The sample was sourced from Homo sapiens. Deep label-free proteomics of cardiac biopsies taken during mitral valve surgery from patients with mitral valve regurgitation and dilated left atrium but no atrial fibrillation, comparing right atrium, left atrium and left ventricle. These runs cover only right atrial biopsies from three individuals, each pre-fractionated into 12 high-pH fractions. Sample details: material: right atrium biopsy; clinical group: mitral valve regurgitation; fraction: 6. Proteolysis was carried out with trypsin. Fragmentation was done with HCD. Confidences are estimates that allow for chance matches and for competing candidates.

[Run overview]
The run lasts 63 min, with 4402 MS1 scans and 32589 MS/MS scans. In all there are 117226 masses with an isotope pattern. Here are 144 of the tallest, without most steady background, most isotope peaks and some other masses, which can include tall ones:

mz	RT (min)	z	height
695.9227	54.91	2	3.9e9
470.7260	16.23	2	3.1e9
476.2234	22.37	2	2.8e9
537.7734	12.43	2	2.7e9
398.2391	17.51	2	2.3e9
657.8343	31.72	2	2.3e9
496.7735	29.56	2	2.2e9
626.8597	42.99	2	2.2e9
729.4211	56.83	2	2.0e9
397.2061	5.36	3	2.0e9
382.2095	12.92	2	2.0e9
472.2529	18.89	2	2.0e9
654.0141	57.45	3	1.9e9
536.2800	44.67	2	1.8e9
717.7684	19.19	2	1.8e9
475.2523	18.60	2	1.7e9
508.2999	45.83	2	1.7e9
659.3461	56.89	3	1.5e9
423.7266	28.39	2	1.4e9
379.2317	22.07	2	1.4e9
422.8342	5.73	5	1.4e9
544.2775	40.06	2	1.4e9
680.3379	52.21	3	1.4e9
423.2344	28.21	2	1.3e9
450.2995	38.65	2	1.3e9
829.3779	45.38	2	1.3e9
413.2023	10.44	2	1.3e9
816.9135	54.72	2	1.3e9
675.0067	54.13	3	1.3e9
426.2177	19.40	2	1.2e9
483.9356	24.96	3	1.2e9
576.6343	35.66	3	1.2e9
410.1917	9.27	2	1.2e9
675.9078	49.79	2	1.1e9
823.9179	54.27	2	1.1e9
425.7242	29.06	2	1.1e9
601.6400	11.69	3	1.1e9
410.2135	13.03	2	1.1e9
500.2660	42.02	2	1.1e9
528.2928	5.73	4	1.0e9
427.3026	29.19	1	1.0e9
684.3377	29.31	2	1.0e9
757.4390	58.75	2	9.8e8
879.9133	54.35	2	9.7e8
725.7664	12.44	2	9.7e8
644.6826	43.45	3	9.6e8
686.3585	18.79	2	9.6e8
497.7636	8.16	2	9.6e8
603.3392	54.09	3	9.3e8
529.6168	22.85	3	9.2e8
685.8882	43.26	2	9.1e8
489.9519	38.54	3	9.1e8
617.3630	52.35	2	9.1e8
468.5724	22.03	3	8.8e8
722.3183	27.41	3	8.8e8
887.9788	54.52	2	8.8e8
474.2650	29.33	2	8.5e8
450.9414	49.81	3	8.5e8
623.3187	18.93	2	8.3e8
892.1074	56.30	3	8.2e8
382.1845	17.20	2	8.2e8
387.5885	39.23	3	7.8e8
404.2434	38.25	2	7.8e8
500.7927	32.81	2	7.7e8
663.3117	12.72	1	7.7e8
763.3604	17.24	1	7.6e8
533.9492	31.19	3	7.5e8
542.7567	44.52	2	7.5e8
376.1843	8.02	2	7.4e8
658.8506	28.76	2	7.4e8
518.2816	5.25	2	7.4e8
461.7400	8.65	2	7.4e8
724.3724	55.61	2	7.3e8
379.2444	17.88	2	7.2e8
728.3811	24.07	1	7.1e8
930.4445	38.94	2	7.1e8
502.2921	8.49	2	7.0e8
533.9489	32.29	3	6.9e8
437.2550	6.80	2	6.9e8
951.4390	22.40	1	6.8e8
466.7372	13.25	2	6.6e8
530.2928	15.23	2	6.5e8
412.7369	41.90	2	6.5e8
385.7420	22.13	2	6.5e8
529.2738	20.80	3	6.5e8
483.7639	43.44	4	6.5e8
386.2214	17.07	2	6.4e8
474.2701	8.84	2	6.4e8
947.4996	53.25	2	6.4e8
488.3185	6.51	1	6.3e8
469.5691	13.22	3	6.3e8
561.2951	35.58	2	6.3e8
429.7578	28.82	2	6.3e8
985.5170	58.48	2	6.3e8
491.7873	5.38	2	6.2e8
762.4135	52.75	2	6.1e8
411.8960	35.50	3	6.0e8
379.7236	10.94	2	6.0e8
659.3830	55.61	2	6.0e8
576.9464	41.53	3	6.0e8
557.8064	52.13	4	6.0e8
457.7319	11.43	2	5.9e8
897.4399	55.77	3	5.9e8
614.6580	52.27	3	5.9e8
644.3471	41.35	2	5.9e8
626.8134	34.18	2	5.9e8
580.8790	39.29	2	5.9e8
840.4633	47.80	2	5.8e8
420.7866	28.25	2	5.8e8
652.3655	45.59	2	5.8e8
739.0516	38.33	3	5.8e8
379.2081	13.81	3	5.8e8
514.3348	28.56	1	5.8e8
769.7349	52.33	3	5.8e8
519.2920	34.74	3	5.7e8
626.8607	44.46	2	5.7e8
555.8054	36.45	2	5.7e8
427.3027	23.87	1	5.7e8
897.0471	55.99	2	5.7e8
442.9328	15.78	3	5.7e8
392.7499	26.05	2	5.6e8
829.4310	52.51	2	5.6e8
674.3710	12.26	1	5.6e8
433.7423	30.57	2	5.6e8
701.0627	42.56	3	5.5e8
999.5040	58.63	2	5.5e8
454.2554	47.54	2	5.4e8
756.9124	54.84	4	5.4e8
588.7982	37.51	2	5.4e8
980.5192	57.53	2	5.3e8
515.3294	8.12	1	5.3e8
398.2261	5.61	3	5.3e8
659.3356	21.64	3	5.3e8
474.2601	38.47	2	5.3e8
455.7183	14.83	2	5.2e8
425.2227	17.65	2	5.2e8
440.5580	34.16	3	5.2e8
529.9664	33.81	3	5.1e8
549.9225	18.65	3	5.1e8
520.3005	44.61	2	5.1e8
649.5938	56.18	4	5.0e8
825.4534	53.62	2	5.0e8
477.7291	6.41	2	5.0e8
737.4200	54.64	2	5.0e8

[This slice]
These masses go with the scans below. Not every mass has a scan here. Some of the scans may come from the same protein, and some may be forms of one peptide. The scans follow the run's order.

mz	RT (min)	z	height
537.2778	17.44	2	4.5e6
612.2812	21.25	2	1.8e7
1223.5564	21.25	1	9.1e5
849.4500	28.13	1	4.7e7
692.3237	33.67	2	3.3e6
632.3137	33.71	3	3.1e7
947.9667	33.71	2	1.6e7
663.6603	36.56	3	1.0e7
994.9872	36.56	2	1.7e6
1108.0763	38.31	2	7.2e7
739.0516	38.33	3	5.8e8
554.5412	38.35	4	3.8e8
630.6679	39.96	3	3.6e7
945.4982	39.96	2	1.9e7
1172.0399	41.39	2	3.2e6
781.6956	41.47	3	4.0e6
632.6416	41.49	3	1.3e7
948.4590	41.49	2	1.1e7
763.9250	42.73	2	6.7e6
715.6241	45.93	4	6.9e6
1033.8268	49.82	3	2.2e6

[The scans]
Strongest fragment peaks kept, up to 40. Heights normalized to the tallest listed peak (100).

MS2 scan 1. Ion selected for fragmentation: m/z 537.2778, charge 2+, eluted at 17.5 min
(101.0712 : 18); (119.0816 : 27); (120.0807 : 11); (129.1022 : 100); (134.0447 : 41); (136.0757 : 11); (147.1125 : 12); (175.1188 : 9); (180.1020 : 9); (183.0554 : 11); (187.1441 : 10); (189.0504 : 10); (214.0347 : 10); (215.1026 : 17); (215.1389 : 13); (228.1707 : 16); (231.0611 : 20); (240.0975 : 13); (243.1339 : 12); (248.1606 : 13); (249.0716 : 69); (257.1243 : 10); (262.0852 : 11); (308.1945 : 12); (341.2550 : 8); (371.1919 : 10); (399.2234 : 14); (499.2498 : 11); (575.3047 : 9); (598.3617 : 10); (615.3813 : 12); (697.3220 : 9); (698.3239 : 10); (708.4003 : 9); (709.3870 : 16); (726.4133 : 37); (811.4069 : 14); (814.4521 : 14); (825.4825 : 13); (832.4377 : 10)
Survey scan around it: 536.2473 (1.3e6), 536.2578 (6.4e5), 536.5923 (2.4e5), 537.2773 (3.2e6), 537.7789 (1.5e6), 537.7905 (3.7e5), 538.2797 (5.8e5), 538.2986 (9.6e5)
Ions assigned: {"Q immonium": 101.0712, "y1+": 134.0447, "b2+": 228.1707, "y2-H2O+": 231.0611, "y2+": 249.0716, "b3+": 341.2550, "internal LEQ": 371.1919, "internal LEQQ": 499.2498, "b5+": 598.3617, "b6-H2O+": 708.4003, "b6-NH3+": 709.3870, "b6+": 726.4133, "b7+": 825.4825}
Candidate peptides:
1. VKLEQQVDD [99%]

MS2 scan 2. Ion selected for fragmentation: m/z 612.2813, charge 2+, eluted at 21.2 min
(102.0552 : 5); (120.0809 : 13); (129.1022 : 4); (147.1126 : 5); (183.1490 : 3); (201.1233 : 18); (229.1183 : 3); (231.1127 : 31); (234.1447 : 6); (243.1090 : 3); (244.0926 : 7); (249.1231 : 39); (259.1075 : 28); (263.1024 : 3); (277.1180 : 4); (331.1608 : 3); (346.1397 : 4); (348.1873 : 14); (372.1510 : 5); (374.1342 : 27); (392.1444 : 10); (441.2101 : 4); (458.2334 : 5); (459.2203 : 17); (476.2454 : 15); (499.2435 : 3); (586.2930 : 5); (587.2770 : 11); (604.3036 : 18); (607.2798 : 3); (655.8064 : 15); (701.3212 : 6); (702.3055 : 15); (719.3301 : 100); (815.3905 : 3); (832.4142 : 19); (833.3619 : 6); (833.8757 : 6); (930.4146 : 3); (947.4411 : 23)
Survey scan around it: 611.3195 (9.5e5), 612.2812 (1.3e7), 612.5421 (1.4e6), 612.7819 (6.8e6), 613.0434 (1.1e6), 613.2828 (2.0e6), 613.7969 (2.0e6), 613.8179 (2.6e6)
Ions assigned: {"a1+": 102.0552, "F immonium": 120.0809, "y1-H2O+": 129.1022, "y1+": 147.1126, "internal DI-CO": 201.1233, "internal DI": 229.1183, "y2+": 234.1447, "internal QN": 243.1090, "internal N(deam)Q": 244.0926, "a2+": 249.1231, "b2-H2O+": 259.1075, "internal FD": 263.1024, "b2+": 277.1180, "y3-NH3+": 331.1608, "y3+": 348.1873, "internal N(deam)QQ": 372.1510, "b3-H2O+": 374.1342, "b3+": 392.1444, "y4-H2O+": 458.2334, "y4-NH3+": 459.2203, "y4+": 476.2454, "y5-H2O+": 586.2930, "y5-NH3+": 587.2770, "y5+": 604.3036, "y6-H2O+": 701.3212, "y6-NH3+": 702.3055, "y6+": 719.3301, "y7-NH3+": 815.3905, "y7+": 832.4142, "y8-NH3+": 930.4146, "y8+": 947.4411}
Candidate peptides:
1. EFDIN(deam)QQNSK [99%]

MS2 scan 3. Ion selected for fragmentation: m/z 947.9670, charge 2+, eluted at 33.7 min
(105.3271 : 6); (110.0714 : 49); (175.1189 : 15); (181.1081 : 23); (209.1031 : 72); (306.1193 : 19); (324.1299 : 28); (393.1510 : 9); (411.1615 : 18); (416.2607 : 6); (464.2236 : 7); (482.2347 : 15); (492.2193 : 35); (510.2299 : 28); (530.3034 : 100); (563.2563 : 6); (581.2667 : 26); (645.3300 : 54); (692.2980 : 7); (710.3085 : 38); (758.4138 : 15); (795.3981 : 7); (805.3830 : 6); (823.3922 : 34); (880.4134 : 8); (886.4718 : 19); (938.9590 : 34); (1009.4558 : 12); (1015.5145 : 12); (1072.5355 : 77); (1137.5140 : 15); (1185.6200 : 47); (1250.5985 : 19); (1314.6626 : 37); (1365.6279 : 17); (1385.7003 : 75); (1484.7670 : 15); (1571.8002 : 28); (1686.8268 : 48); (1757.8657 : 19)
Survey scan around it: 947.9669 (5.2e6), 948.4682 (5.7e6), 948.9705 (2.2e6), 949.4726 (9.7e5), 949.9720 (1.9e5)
Ions assigned: {"H immonium": 110.0714, "y1+": 175.1189, "a2+": 181.1081, "b2+": 209.1031, "b3-H2O+": 306.1193, "b3+": 324.1299, "b4-H2O+": 393.1510, "b4+": 411.1615, "y3+": 416.2607, "a5+": 482.2347, "b5-H2O+": 492.2193, "b5+": 510.2299, "y4+": 530.3034, "b6-H2O+": 563.2563, "b6+": 581.2667, "y5+": 645.3300, "b7-H2O+": 692.2980, "b7+": 710.3085, "y6+": 758.4138, "a8+": 795.3981, "b8-H2O+": 805.3830, "b8+": 823.3922, "b9+": 880.4134, "y7+": 886.4718, "prec-H2O++": 938.9590, "b10+": 1009.4558, "y8+": 1015.5145, "y9+": 1072.5355, "b11+": 1137.5140, "y10+": 1185.6200, "b12+": 1250.5985, "y11+": 1314.6626, "b13+": 1365.6279, "y12+": 1385.7003, "y13+": 1484.7670, "y14+": 1571.8002, "y15+": 1686.8268, "y16+": 1757.8657}
Candidate peptides:
1. HADSVAELGEQIDNLQR [99%]

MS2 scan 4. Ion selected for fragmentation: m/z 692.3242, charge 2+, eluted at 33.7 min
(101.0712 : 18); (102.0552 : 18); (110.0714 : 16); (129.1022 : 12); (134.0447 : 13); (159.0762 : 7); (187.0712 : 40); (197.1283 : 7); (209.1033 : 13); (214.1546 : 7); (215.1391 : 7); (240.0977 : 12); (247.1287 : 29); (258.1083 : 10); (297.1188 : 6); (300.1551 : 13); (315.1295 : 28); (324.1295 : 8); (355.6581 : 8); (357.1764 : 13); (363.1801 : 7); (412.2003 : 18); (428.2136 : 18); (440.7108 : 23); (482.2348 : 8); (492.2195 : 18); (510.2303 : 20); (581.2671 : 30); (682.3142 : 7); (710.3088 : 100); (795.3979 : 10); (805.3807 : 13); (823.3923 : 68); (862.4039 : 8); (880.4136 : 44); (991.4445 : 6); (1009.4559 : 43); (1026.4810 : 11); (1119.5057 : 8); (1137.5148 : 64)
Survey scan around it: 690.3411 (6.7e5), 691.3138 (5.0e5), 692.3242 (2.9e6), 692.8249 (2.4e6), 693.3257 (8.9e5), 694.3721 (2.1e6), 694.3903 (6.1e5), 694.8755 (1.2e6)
Compared with scan 3, this peptide measures about 511.29 Da lighter. Recurring here: that scan's b3+, b5+, b6+, b7+, b8+, b9+, b10+ and b11+. Shifted by that mass: scan 3's y5+ to 134.0447 (y1+ here), y6+ to 247.1287 (y2+ here).
Ions assigned: {"Q immonium": 101.0712, "E immonium": 102.0552, "H immonium": 110.0714, "y1+": 134.0447, "internal AD-CO": 159.0762, "internal AD": 187.0712, "b2+": 209.1033, "internal EQ-H2O": 240.0977, "y2+": 247.1287, "internal EQ": 258.1083, "internal GEQ-H2O": 297.1188, "internal VAE": 300.1551, "internal GEQ": 315.1295, "b3+": 324.1295, "b7++": 355.6581, "y3-H2O+": 357.1764, "b8++": 412.2003, "internal LGEQ": 428.2136, "b9++": 440.7108, "a5+": 482.2348, "b5-H2O+": 492.2195, "b5+": 510.2303, "b6+": 581.2671, "a7+": 682.3142, "b7+": 710.3088, "a8+": 795.3979, "b8-H2O+": 805.3807, "b8+": 823.3923, "b9-H2O+": 862.4039, "b9+": 880.4136, "b10-H2O+": 991.4445, "b10+": 1009.4559, "b11-H2O+": 1119.5057, "b11+": 1137.5148}
Candidate peptides:
1. HADSVAELGEQID [99%]

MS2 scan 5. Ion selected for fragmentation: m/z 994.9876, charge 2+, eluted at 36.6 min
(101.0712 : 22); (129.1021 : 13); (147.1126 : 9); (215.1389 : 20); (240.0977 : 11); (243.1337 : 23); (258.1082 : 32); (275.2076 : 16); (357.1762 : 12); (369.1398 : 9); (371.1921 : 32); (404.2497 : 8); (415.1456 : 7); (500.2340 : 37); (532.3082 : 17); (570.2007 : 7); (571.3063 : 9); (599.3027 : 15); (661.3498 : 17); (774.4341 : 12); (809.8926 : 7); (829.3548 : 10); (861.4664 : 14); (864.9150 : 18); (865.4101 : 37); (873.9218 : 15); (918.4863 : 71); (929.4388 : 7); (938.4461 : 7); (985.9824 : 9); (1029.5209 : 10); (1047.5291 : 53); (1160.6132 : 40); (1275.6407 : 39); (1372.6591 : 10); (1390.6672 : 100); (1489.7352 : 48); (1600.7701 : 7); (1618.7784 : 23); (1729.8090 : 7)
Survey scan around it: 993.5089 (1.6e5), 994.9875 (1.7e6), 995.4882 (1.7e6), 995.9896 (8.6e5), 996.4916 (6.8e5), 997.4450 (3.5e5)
Ions assigned: {"Q immonium": 101.0712, "y1-H2O+": 129.1021, "y1+": 147.1126, "a2+": 215.1389, "internal EQ-H2O": 240.0977, "b2+": 243.1337, "internal EQ": 258.1082, "y2+": 275.2076, "internal QQ(deam)V": 357.1762, "b3+": 371.1921, "y3+": 404.2497, "b4+": 500.2340, "y4+": 532.3082, "a5+": 571.3063, "b5+": 599.3027, "y5+": 661.3498, "y6+": 774.4341, "y14++": 809.8926, "b7+": 829.3548, "y7+": 861.4664, "y15-H2O++": 864.9150, "y15-NH3++": 865.4101, "y15++": 873.9218, "y8+": 918.4863, "y16-H2O++": 929.4388, "y16++": 938.4461, "prec-H2O++": 985.9824, "y9-H2O+": 1029.5209, "y9+": 1047.5291, "y10+": 1160.6132, "y11+": 1275.6407, "y12-H2O+": 1372.6591, "y12+": 1390.6672, "y13+": 1489.7352, "y14-H2O+": 1600.7701, "y14+": 1618.7784, "y15-NH3+": 1729.8090}
Candidate peptides:
1. LEQQ(deam)VDDLEGSLEQEKK [99%]

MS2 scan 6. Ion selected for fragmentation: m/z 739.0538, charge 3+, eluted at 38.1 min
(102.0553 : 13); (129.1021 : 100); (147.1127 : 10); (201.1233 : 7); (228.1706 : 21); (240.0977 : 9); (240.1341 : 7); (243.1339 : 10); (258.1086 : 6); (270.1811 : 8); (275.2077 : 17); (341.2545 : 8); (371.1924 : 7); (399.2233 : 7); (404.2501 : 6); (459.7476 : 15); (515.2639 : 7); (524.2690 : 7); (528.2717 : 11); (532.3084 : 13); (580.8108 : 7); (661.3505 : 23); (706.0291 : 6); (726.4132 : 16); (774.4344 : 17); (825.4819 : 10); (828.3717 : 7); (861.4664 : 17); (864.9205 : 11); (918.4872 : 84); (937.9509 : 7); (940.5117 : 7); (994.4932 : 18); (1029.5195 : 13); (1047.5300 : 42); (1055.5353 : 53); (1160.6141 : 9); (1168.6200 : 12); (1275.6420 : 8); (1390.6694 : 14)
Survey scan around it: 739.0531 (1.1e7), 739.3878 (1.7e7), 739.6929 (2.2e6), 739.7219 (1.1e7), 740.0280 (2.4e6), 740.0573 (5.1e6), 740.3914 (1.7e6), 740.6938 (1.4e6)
Compared with scan 1, this peptide measures about 1141.60 Da heavier. The peaks in common include that scan's b2+, b3+, b6+ and b7+. Moved by the same mass: that scan's y1+ to 1275.6420 (y11+ here), y2+ to 1390.6694 (y12+ here).
Ions assigned: {"E immonium": 102.0553, "y1-H2O+": 129.1021, "y1+": 147.1127, "internal SL": 201.1233, "b2+": 228.1706, "internal EQ-H2O": 240.0977, "internal LE": 243.1339, "internal EQ": 258.1086, "y2+": 275.2077, "b3+": 341.2545, "internal LEQ": 371.1924, "y3+": 404.2501, "y8++": 459.7476, "y9-H2O++": 515.2639, "y9++": 524.2690, "b9++": 528.2717, "y4+": 532.3084, "y10++": 580.8108, "y5+": 661.3505, "y18+++": 706.0291, "b6+": 726.4132, "y6+": 774.4344, "b7+": 825.4819, "y7+": 861.4664, "y15-NH3++": 864.9205, "y8+": 918.4872, "y16++": 937.9509, "b8+": 940.5117, "y17++": 994.4932, "y9-H2O+": 1029.5195, "y9+": 1047.5300, "b9+": 1055.5353, "y10+": 1160.6141, "b10+": 1168.6200, "y11+": 1275.6420, "y12+": 1390.6694}
Candidate peptides:
1. VKLEQQVDDLEGSLEQEKK [99%]

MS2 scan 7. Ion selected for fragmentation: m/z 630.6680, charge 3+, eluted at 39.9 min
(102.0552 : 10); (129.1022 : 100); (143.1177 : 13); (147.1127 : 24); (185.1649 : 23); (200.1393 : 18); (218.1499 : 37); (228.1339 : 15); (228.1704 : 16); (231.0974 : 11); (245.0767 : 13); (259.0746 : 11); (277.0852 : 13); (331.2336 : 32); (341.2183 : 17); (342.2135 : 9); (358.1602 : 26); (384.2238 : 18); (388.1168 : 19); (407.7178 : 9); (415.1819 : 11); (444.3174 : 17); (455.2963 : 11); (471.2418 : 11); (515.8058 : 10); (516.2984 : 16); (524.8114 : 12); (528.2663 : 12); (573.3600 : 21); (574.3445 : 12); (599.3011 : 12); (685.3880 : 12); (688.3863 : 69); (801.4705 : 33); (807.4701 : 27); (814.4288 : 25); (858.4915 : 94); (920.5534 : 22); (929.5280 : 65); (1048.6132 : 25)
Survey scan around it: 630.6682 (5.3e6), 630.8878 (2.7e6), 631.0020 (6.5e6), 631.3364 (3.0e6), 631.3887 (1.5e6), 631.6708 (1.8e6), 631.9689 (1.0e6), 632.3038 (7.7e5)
Ions assigned: {"E immonium": 102.0552, "y1-H2O+": 129.1022, "y1+": 147.1127, "y2-H2O+": 200.1393, "y2+": 218.1499, "internal NL": 228.1339, "b2+": 228.1704, "internal TE": 231.0974, "internal DE": 245.0767, "internal EM(ox)-H2O": 259.0746, "internal EM(ox)": 277.0852, "y3+": 331.2336, "b3+": 342.2135, "internal LDE": 358.1602, "b7++": 407.7178, "internal GLDE": 415.1819, "y4+": 444.3174, "b4+": 455.2963, "internal LDEI": 471.2418, "y5+": 573.3600, "b6+": 685.3880, "y6+": 688.3863, "y7+": 801.4705, "b7+": 814.4288, "y8+": 858.4915, "y9+": 929.5280}
Candidate peptides:
1. VKNLTEEM(ox)AGLDEIIAK [99%]
Probably co-isolated: IVQIYKDLLR/2 at m/z 630.89, with b3+ 341.2183, y6+ 807.4701, y7+ 920.5534, y8+ 1048.6132

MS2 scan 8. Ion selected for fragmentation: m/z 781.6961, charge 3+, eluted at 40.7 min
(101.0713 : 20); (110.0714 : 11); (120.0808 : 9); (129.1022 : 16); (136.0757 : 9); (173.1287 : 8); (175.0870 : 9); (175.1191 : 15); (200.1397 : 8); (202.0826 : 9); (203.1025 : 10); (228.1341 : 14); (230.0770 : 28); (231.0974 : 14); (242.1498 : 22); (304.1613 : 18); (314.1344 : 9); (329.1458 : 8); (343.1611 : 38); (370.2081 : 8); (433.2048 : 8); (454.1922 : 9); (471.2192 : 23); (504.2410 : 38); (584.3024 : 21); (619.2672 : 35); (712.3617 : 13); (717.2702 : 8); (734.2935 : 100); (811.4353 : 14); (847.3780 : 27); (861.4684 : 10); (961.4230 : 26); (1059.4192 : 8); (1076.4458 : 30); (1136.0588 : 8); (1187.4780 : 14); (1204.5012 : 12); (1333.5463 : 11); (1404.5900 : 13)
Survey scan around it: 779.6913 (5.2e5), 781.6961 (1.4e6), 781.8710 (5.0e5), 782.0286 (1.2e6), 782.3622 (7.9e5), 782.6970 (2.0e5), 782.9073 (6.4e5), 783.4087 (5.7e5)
Ions assigned: {"Q immonium": 101.0713, "y1+": 175.1191, "internal QV-CO": 200.1397, "a2+": 202.0826, "internal QV": 228.1341, "b2+": 230.0770, "internal LQ": 242.1498, "y2+": 304.1613, "internal QAE": 329.1458, "b3+": 343.1611, "internal QLQ": 370.2081, "y3+": 433.2048, "b4-NH3+": 454.1922, "b4+": 471.2192, "y4+": 504.2410, "b5+": 584.3024, "y5+": 619.2672, "b6+": 712.3617, "y6-NH3+": 717.2702, "y6+": 734.2935, "b7+": 811.4353, "y7+": 847.3780, "y8+": 961.4230, "y9-NH3+": 1059.4192, "y9+": 1076.4458, "y10-NH3+": 1187.4780, "y10+": 1204.5012, "y11+": 1333.5463, "y12+": 1404.5900}
Candidate peptides:
1. NDLQLQVQAEQDNLN(deam)DAEER [99%]

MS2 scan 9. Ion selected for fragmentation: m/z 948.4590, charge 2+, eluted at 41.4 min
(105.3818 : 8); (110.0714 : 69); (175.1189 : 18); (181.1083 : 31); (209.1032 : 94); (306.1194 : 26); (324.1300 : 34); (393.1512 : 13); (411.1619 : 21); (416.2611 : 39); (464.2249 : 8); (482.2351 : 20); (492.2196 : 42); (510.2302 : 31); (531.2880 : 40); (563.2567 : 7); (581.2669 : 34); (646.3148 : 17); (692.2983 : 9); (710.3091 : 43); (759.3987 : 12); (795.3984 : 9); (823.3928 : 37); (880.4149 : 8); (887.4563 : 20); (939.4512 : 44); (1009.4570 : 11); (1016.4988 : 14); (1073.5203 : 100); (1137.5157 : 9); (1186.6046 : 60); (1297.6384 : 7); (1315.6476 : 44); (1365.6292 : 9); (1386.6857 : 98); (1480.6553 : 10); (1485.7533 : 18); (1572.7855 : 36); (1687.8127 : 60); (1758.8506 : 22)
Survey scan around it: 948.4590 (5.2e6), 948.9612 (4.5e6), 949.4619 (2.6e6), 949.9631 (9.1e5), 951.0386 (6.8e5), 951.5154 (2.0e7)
Compared with scan 3, the neutral mass is about 0.98 Da heavier. The peaks in common include scan 3's b7+, b8+, b9+, b10+, b11+, b13+, y1+ and y3+. Shifted by that mass: scan 3's y4+ to 531.2880, y5+ to 646.3148, y6+ to 759.3987, y7+ to 887.4563, y8+ to 1016.4988.
Ions assigned: {"H immonium": 110.0714, "y1+": 175.1189, "a2+": 181.1083, "b2+": 209.1032, "b3-H2O+": 306.1194, "b3+": 324.1300, "b4-H2O+": 393.1512, "b4+": 411.1619, "y3+": 416.2611, "a5+": 482.2351, "b5-H2O+": 492.2196, "b5+": 510.2302, "y4+": 531.2880, "b6-H2O+": 563.2567, "b6+": 581.2669, "y5+": 646.3148, "b7-H2O+": 692.2983, "b7+": 710.3091, "y6+": 759.3987, "a8+": 795.3984, "b8+": 823.3928, "b9+": 880.4149, "y7+": 887.4563, "prec-H2O++": 939.4512, "b10+": 1009.4570, "y8+": 1016.4988, "y9+": 1073.5203, "b11+": 1137.5157, "y10+": 1186.6046, "y11-H2O+": 1297.6384, "y11+": 1315.6476, "b13+": 1365.6292, "y12+": 1386.6857, "b14+": 1480.6553, "y13+": 1485.7533, "y14+": 1572.7855, "y15+": 1687.8127, "y16+": 1758.8506}
Candidate peptides:
1. HADSVAELGEQIDN(deam)LQR [99%]

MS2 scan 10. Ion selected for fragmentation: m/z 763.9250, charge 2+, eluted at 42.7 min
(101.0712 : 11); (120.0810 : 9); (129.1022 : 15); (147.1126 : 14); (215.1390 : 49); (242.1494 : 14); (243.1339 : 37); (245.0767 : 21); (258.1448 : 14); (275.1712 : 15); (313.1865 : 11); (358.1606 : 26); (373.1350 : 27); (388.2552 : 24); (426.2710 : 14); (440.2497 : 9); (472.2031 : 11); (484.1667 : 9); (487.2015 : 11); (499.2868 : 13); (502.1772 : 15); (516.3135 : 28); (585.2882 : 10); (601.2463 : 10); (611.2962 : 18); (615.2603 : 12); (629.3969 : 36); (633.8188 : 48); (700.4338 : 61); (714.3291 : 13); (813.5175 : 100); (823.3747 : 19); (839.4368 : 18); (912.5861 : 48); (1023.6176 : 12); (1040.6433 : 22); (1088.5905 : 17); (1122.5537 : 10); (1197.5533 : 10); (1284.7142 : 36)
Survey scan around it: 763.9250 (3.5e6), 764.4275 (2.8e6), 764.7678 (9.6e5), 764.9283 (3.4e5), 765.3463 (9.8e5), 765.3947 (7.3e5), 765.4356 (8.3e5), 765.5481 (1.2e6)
Ions assigned: {"Q immonium": 101.0712, "y1-H2O+": 129.1022, "y1+": 147.1126, "a2+": 215.1390, "internal LQ": 242.1494, "b2+": 243.1339, "internal ED": 245.0767, "y2-NH3+": 258.1448, "y2+": 275.1712, "internal ALQ": 313.1865, "b3+": 358.1606, "internal DEQ": 373.1350, "y3+": 388.2552, "internal LALQ": 426.2710, "internal DEQV": 472.2031, "b4+": 487.2015, "y4-NH3+": 499.2868, "internal EDEQ": 502.1772, "y4+": 516.3135, "b5+": 615.2603, "y5+": 629.3969, "y6+": 700.4338, "b6+": 714.3291, "y7+": 813.5175, "y8+": 912.5861, "y9-NH3+": 1023.6176, "y9+": 1040.6433, "y11+": 1284.7142}
Candidate peptides:
1. IEDEQVLALQLQK [99%]

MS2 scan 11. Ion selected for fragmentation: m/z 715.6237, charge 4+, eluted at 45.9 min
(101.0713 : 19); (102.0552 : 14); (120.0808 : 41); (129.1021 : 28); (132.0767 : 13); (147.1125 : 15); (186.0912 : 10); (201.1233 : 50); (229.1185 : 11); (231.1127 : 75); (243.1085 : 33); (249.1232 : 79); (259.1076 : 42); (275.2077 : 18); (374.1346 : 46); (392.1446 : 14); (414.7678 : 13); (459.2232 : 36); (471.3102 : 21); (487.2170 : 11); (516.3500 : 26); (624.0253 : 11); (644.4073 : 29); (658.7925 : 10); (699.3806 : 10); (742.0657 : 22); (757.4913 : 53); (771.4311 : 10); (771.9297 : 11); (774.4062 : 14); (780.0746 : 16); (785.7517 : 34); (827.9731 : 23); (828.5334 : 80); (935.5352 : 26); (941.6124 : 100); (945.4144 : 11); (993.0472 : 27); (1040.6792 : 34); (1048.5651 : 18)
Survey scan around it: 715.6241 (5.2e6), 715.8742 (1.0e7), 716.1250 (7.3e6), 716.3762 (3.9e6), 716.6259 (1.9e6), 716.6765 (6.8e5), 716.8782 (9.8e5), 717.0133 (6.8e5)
Ions assigned: {"Q immonium": 101.0713, "a1+": 102.0552, "F immonium": 120.0808, "y1-H2O+": 129.1021, "y1+": 147.1125, "internal DI-CO": 201.1233, "internal DI": 229.1185, "internal NQ": 243.1085, "a2+": 249.1232, "b2-H2O+": 259.1076, "y2+": 275.2077, "b3-H2O+": 374.1346, "b3+": 392.1446, "y7++": 414.7678, "y8++": 471.3102, "b4-H2O+": 487.2170, "y4+": 516.3500, "y16+++": 624.0253, "y5+": 644.4073, "y6+": 757.4913, "y13++": 771.4311, "y13++ isotope": 771.9297, "y20+++": 785.7517, "y14++": 827.9731, "y7+": 828.5334, "y16++": 935.5352, "y8+": 941.6124, "y17++": 993.0472, "y9+": 1040.6792, "y18-NH3++": 1048.5651}
Candidate peptides:
1. EFDINQQN(deam)SKIEDEQVLALQLQKK [80%]
2. EFDIN(deam)QQNSKIEDEQVLALQLQKK [5%]

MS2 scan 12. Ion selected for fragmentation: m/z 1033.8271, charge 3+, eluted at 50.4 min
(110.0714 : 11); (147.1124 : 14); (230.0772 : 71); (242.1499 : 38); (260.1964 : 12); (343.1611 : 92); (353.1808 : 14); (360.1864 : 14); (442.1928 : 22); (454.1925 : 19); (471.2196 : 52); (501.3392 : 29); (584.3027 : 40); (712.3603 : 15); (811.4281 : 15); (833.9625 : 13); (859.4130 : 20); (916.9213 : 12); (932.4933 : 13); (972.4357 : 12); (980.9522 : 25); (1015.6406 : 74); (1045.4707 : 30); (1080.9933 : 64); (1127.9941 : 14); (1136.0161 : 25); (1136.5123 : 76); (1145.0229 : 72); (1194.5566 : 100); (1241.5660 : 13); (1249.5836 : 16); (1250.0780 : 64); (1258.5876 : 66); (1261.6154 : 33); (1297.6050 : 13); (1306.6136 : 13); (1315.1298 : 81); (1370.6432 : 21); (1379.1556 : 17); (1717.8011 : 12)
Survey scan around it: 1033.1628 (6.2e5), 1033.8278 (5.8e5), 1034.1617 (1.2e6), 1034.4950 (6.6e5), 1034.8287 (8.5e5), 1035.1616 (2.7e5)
Relative to scan 8, this peptide measures about 756.39 Da heavier. Shared peaks include scan 8's b2+, b3+, b4+, b5+, b6+ and b7+. Moved by the same mass: that scan's y8+ to 1717.8011 (y14+ here).
Ions assigned: {"y1+": 147.1124, "b2+": 230.0772, "internal LQ": 242.1499, "y2+": 260.1964, "b3+": 343.1611, "b4-NH3+": 454.1925, "b4+": 471.2196, "y4+": 501.3392, "b5+": 584.3027, "b6+": 712.3603, "b7+": 811.4281, "y14++": 859.4130, "y15++": 916.9213, "y7+": 932.4933, "y16-NH3++": 972.4357, "y16++": 980.9522, "y17++": 1045.4707, "y18++": 1080.9933, "y19-H2O++": 1136.0161, "y19-NH3++": 1136.5123, "y19++": 1145.0229, "y20++": 1194.5566, "y21-H2O++": 1249.5836, "y21-NH3++": 1250.0780, "y21++": 1258.5876, "y10+": 1261.6154, "y22-NH3++": 1306.6136, "y22++": 1315.1298, "y23-NH3++": 1370.6432, "y23++": 1379.1556, "y14+": 1717.8011}
Candidate peptides:
1. NDLQLQVQAEQDNLNDAEERC(cam)DQLIK [99%]

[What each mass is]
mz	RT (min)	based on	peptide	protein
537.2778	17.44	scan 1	VKLEQQVDD	MYH6 (or a close relative)
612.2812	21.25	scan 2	EFDIN(deam)QQNSK	MYH6
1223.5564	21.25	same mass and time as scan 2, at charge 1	EFDIN(deam)QQNSK	MYH6
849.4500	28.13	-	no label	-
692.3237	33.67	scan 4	HADSVAELGEQID	MYH6 (or a close relative)
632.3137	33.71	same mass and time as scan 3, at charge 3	HADSVAELGEQIDNLQR	MYH6 (or a close relative)
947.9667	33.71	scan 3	HADSVAELGEQIDNLQR	MYH6 (or a close relative)
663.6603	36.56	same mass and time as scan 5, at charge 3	LEQQ(deam)VDDLEGSLEQEKK	MYH6 (or a close relative)
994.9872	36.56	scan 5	LEQQ(deam)VDDLEGSLEQEKK	MYH6 (or a close relative)
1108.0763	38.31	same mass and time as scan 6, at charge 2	VKLEQQVDDLEGSLEQEKK	MYH6 (or a close relative)
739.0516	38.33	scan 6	VKLEQQVDDLEGSLEQEKK	MYH6 (or a close relative)
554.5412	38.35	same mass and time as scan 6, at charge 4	VKLEQQVDDLEGSLEQEKK	MYH6 (or a close relative)
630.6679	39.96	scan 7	VKNLTEEM(ox)AGLDEIIAK	MYH6 (or a close relative)
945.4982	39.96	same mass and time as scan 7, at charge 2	VKNLTEEM(ox)AGLDEIIAK	MYH6 (or a close relative)
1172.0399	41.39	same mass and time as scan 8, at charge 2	NDLQLQVQAEQDNLN(deam)DAEER	MYH6
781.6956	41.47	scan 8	NDLQLQVQAEQDNLN(deam)DAEER	MYH6
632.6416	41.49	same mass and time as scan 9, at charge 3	HADSVAELGEQIDN(deam)LQR	MYH6 (or a close relative)
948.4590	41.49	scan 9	HADSVAELGEQIDN(deam)LQR	MYH6 (or a close relative)
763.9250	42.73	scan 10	IEDEQVLALQLQK	MYH6
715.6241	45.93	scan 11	EFDINQQN(deam)SKIEDEQVLALQLQKK (site uncertain)	MYH6
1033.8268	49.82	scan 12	NDLQLQVQAEQDNLNDAEERC(cam)DQLIK	MYH6

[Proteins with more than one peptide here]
- Scans 1, 2, 3, 4, 5, 6, 7, 8, 9, 10, 11 and 12: 11 peptides of Myosin-6 (MYH6, P13533). These scans cover residues 887-912, 977-993, 1027-1045, 1086-1109 and 1198-1214 of its 1939 residues. 6 of the peptides could also come from a close relative.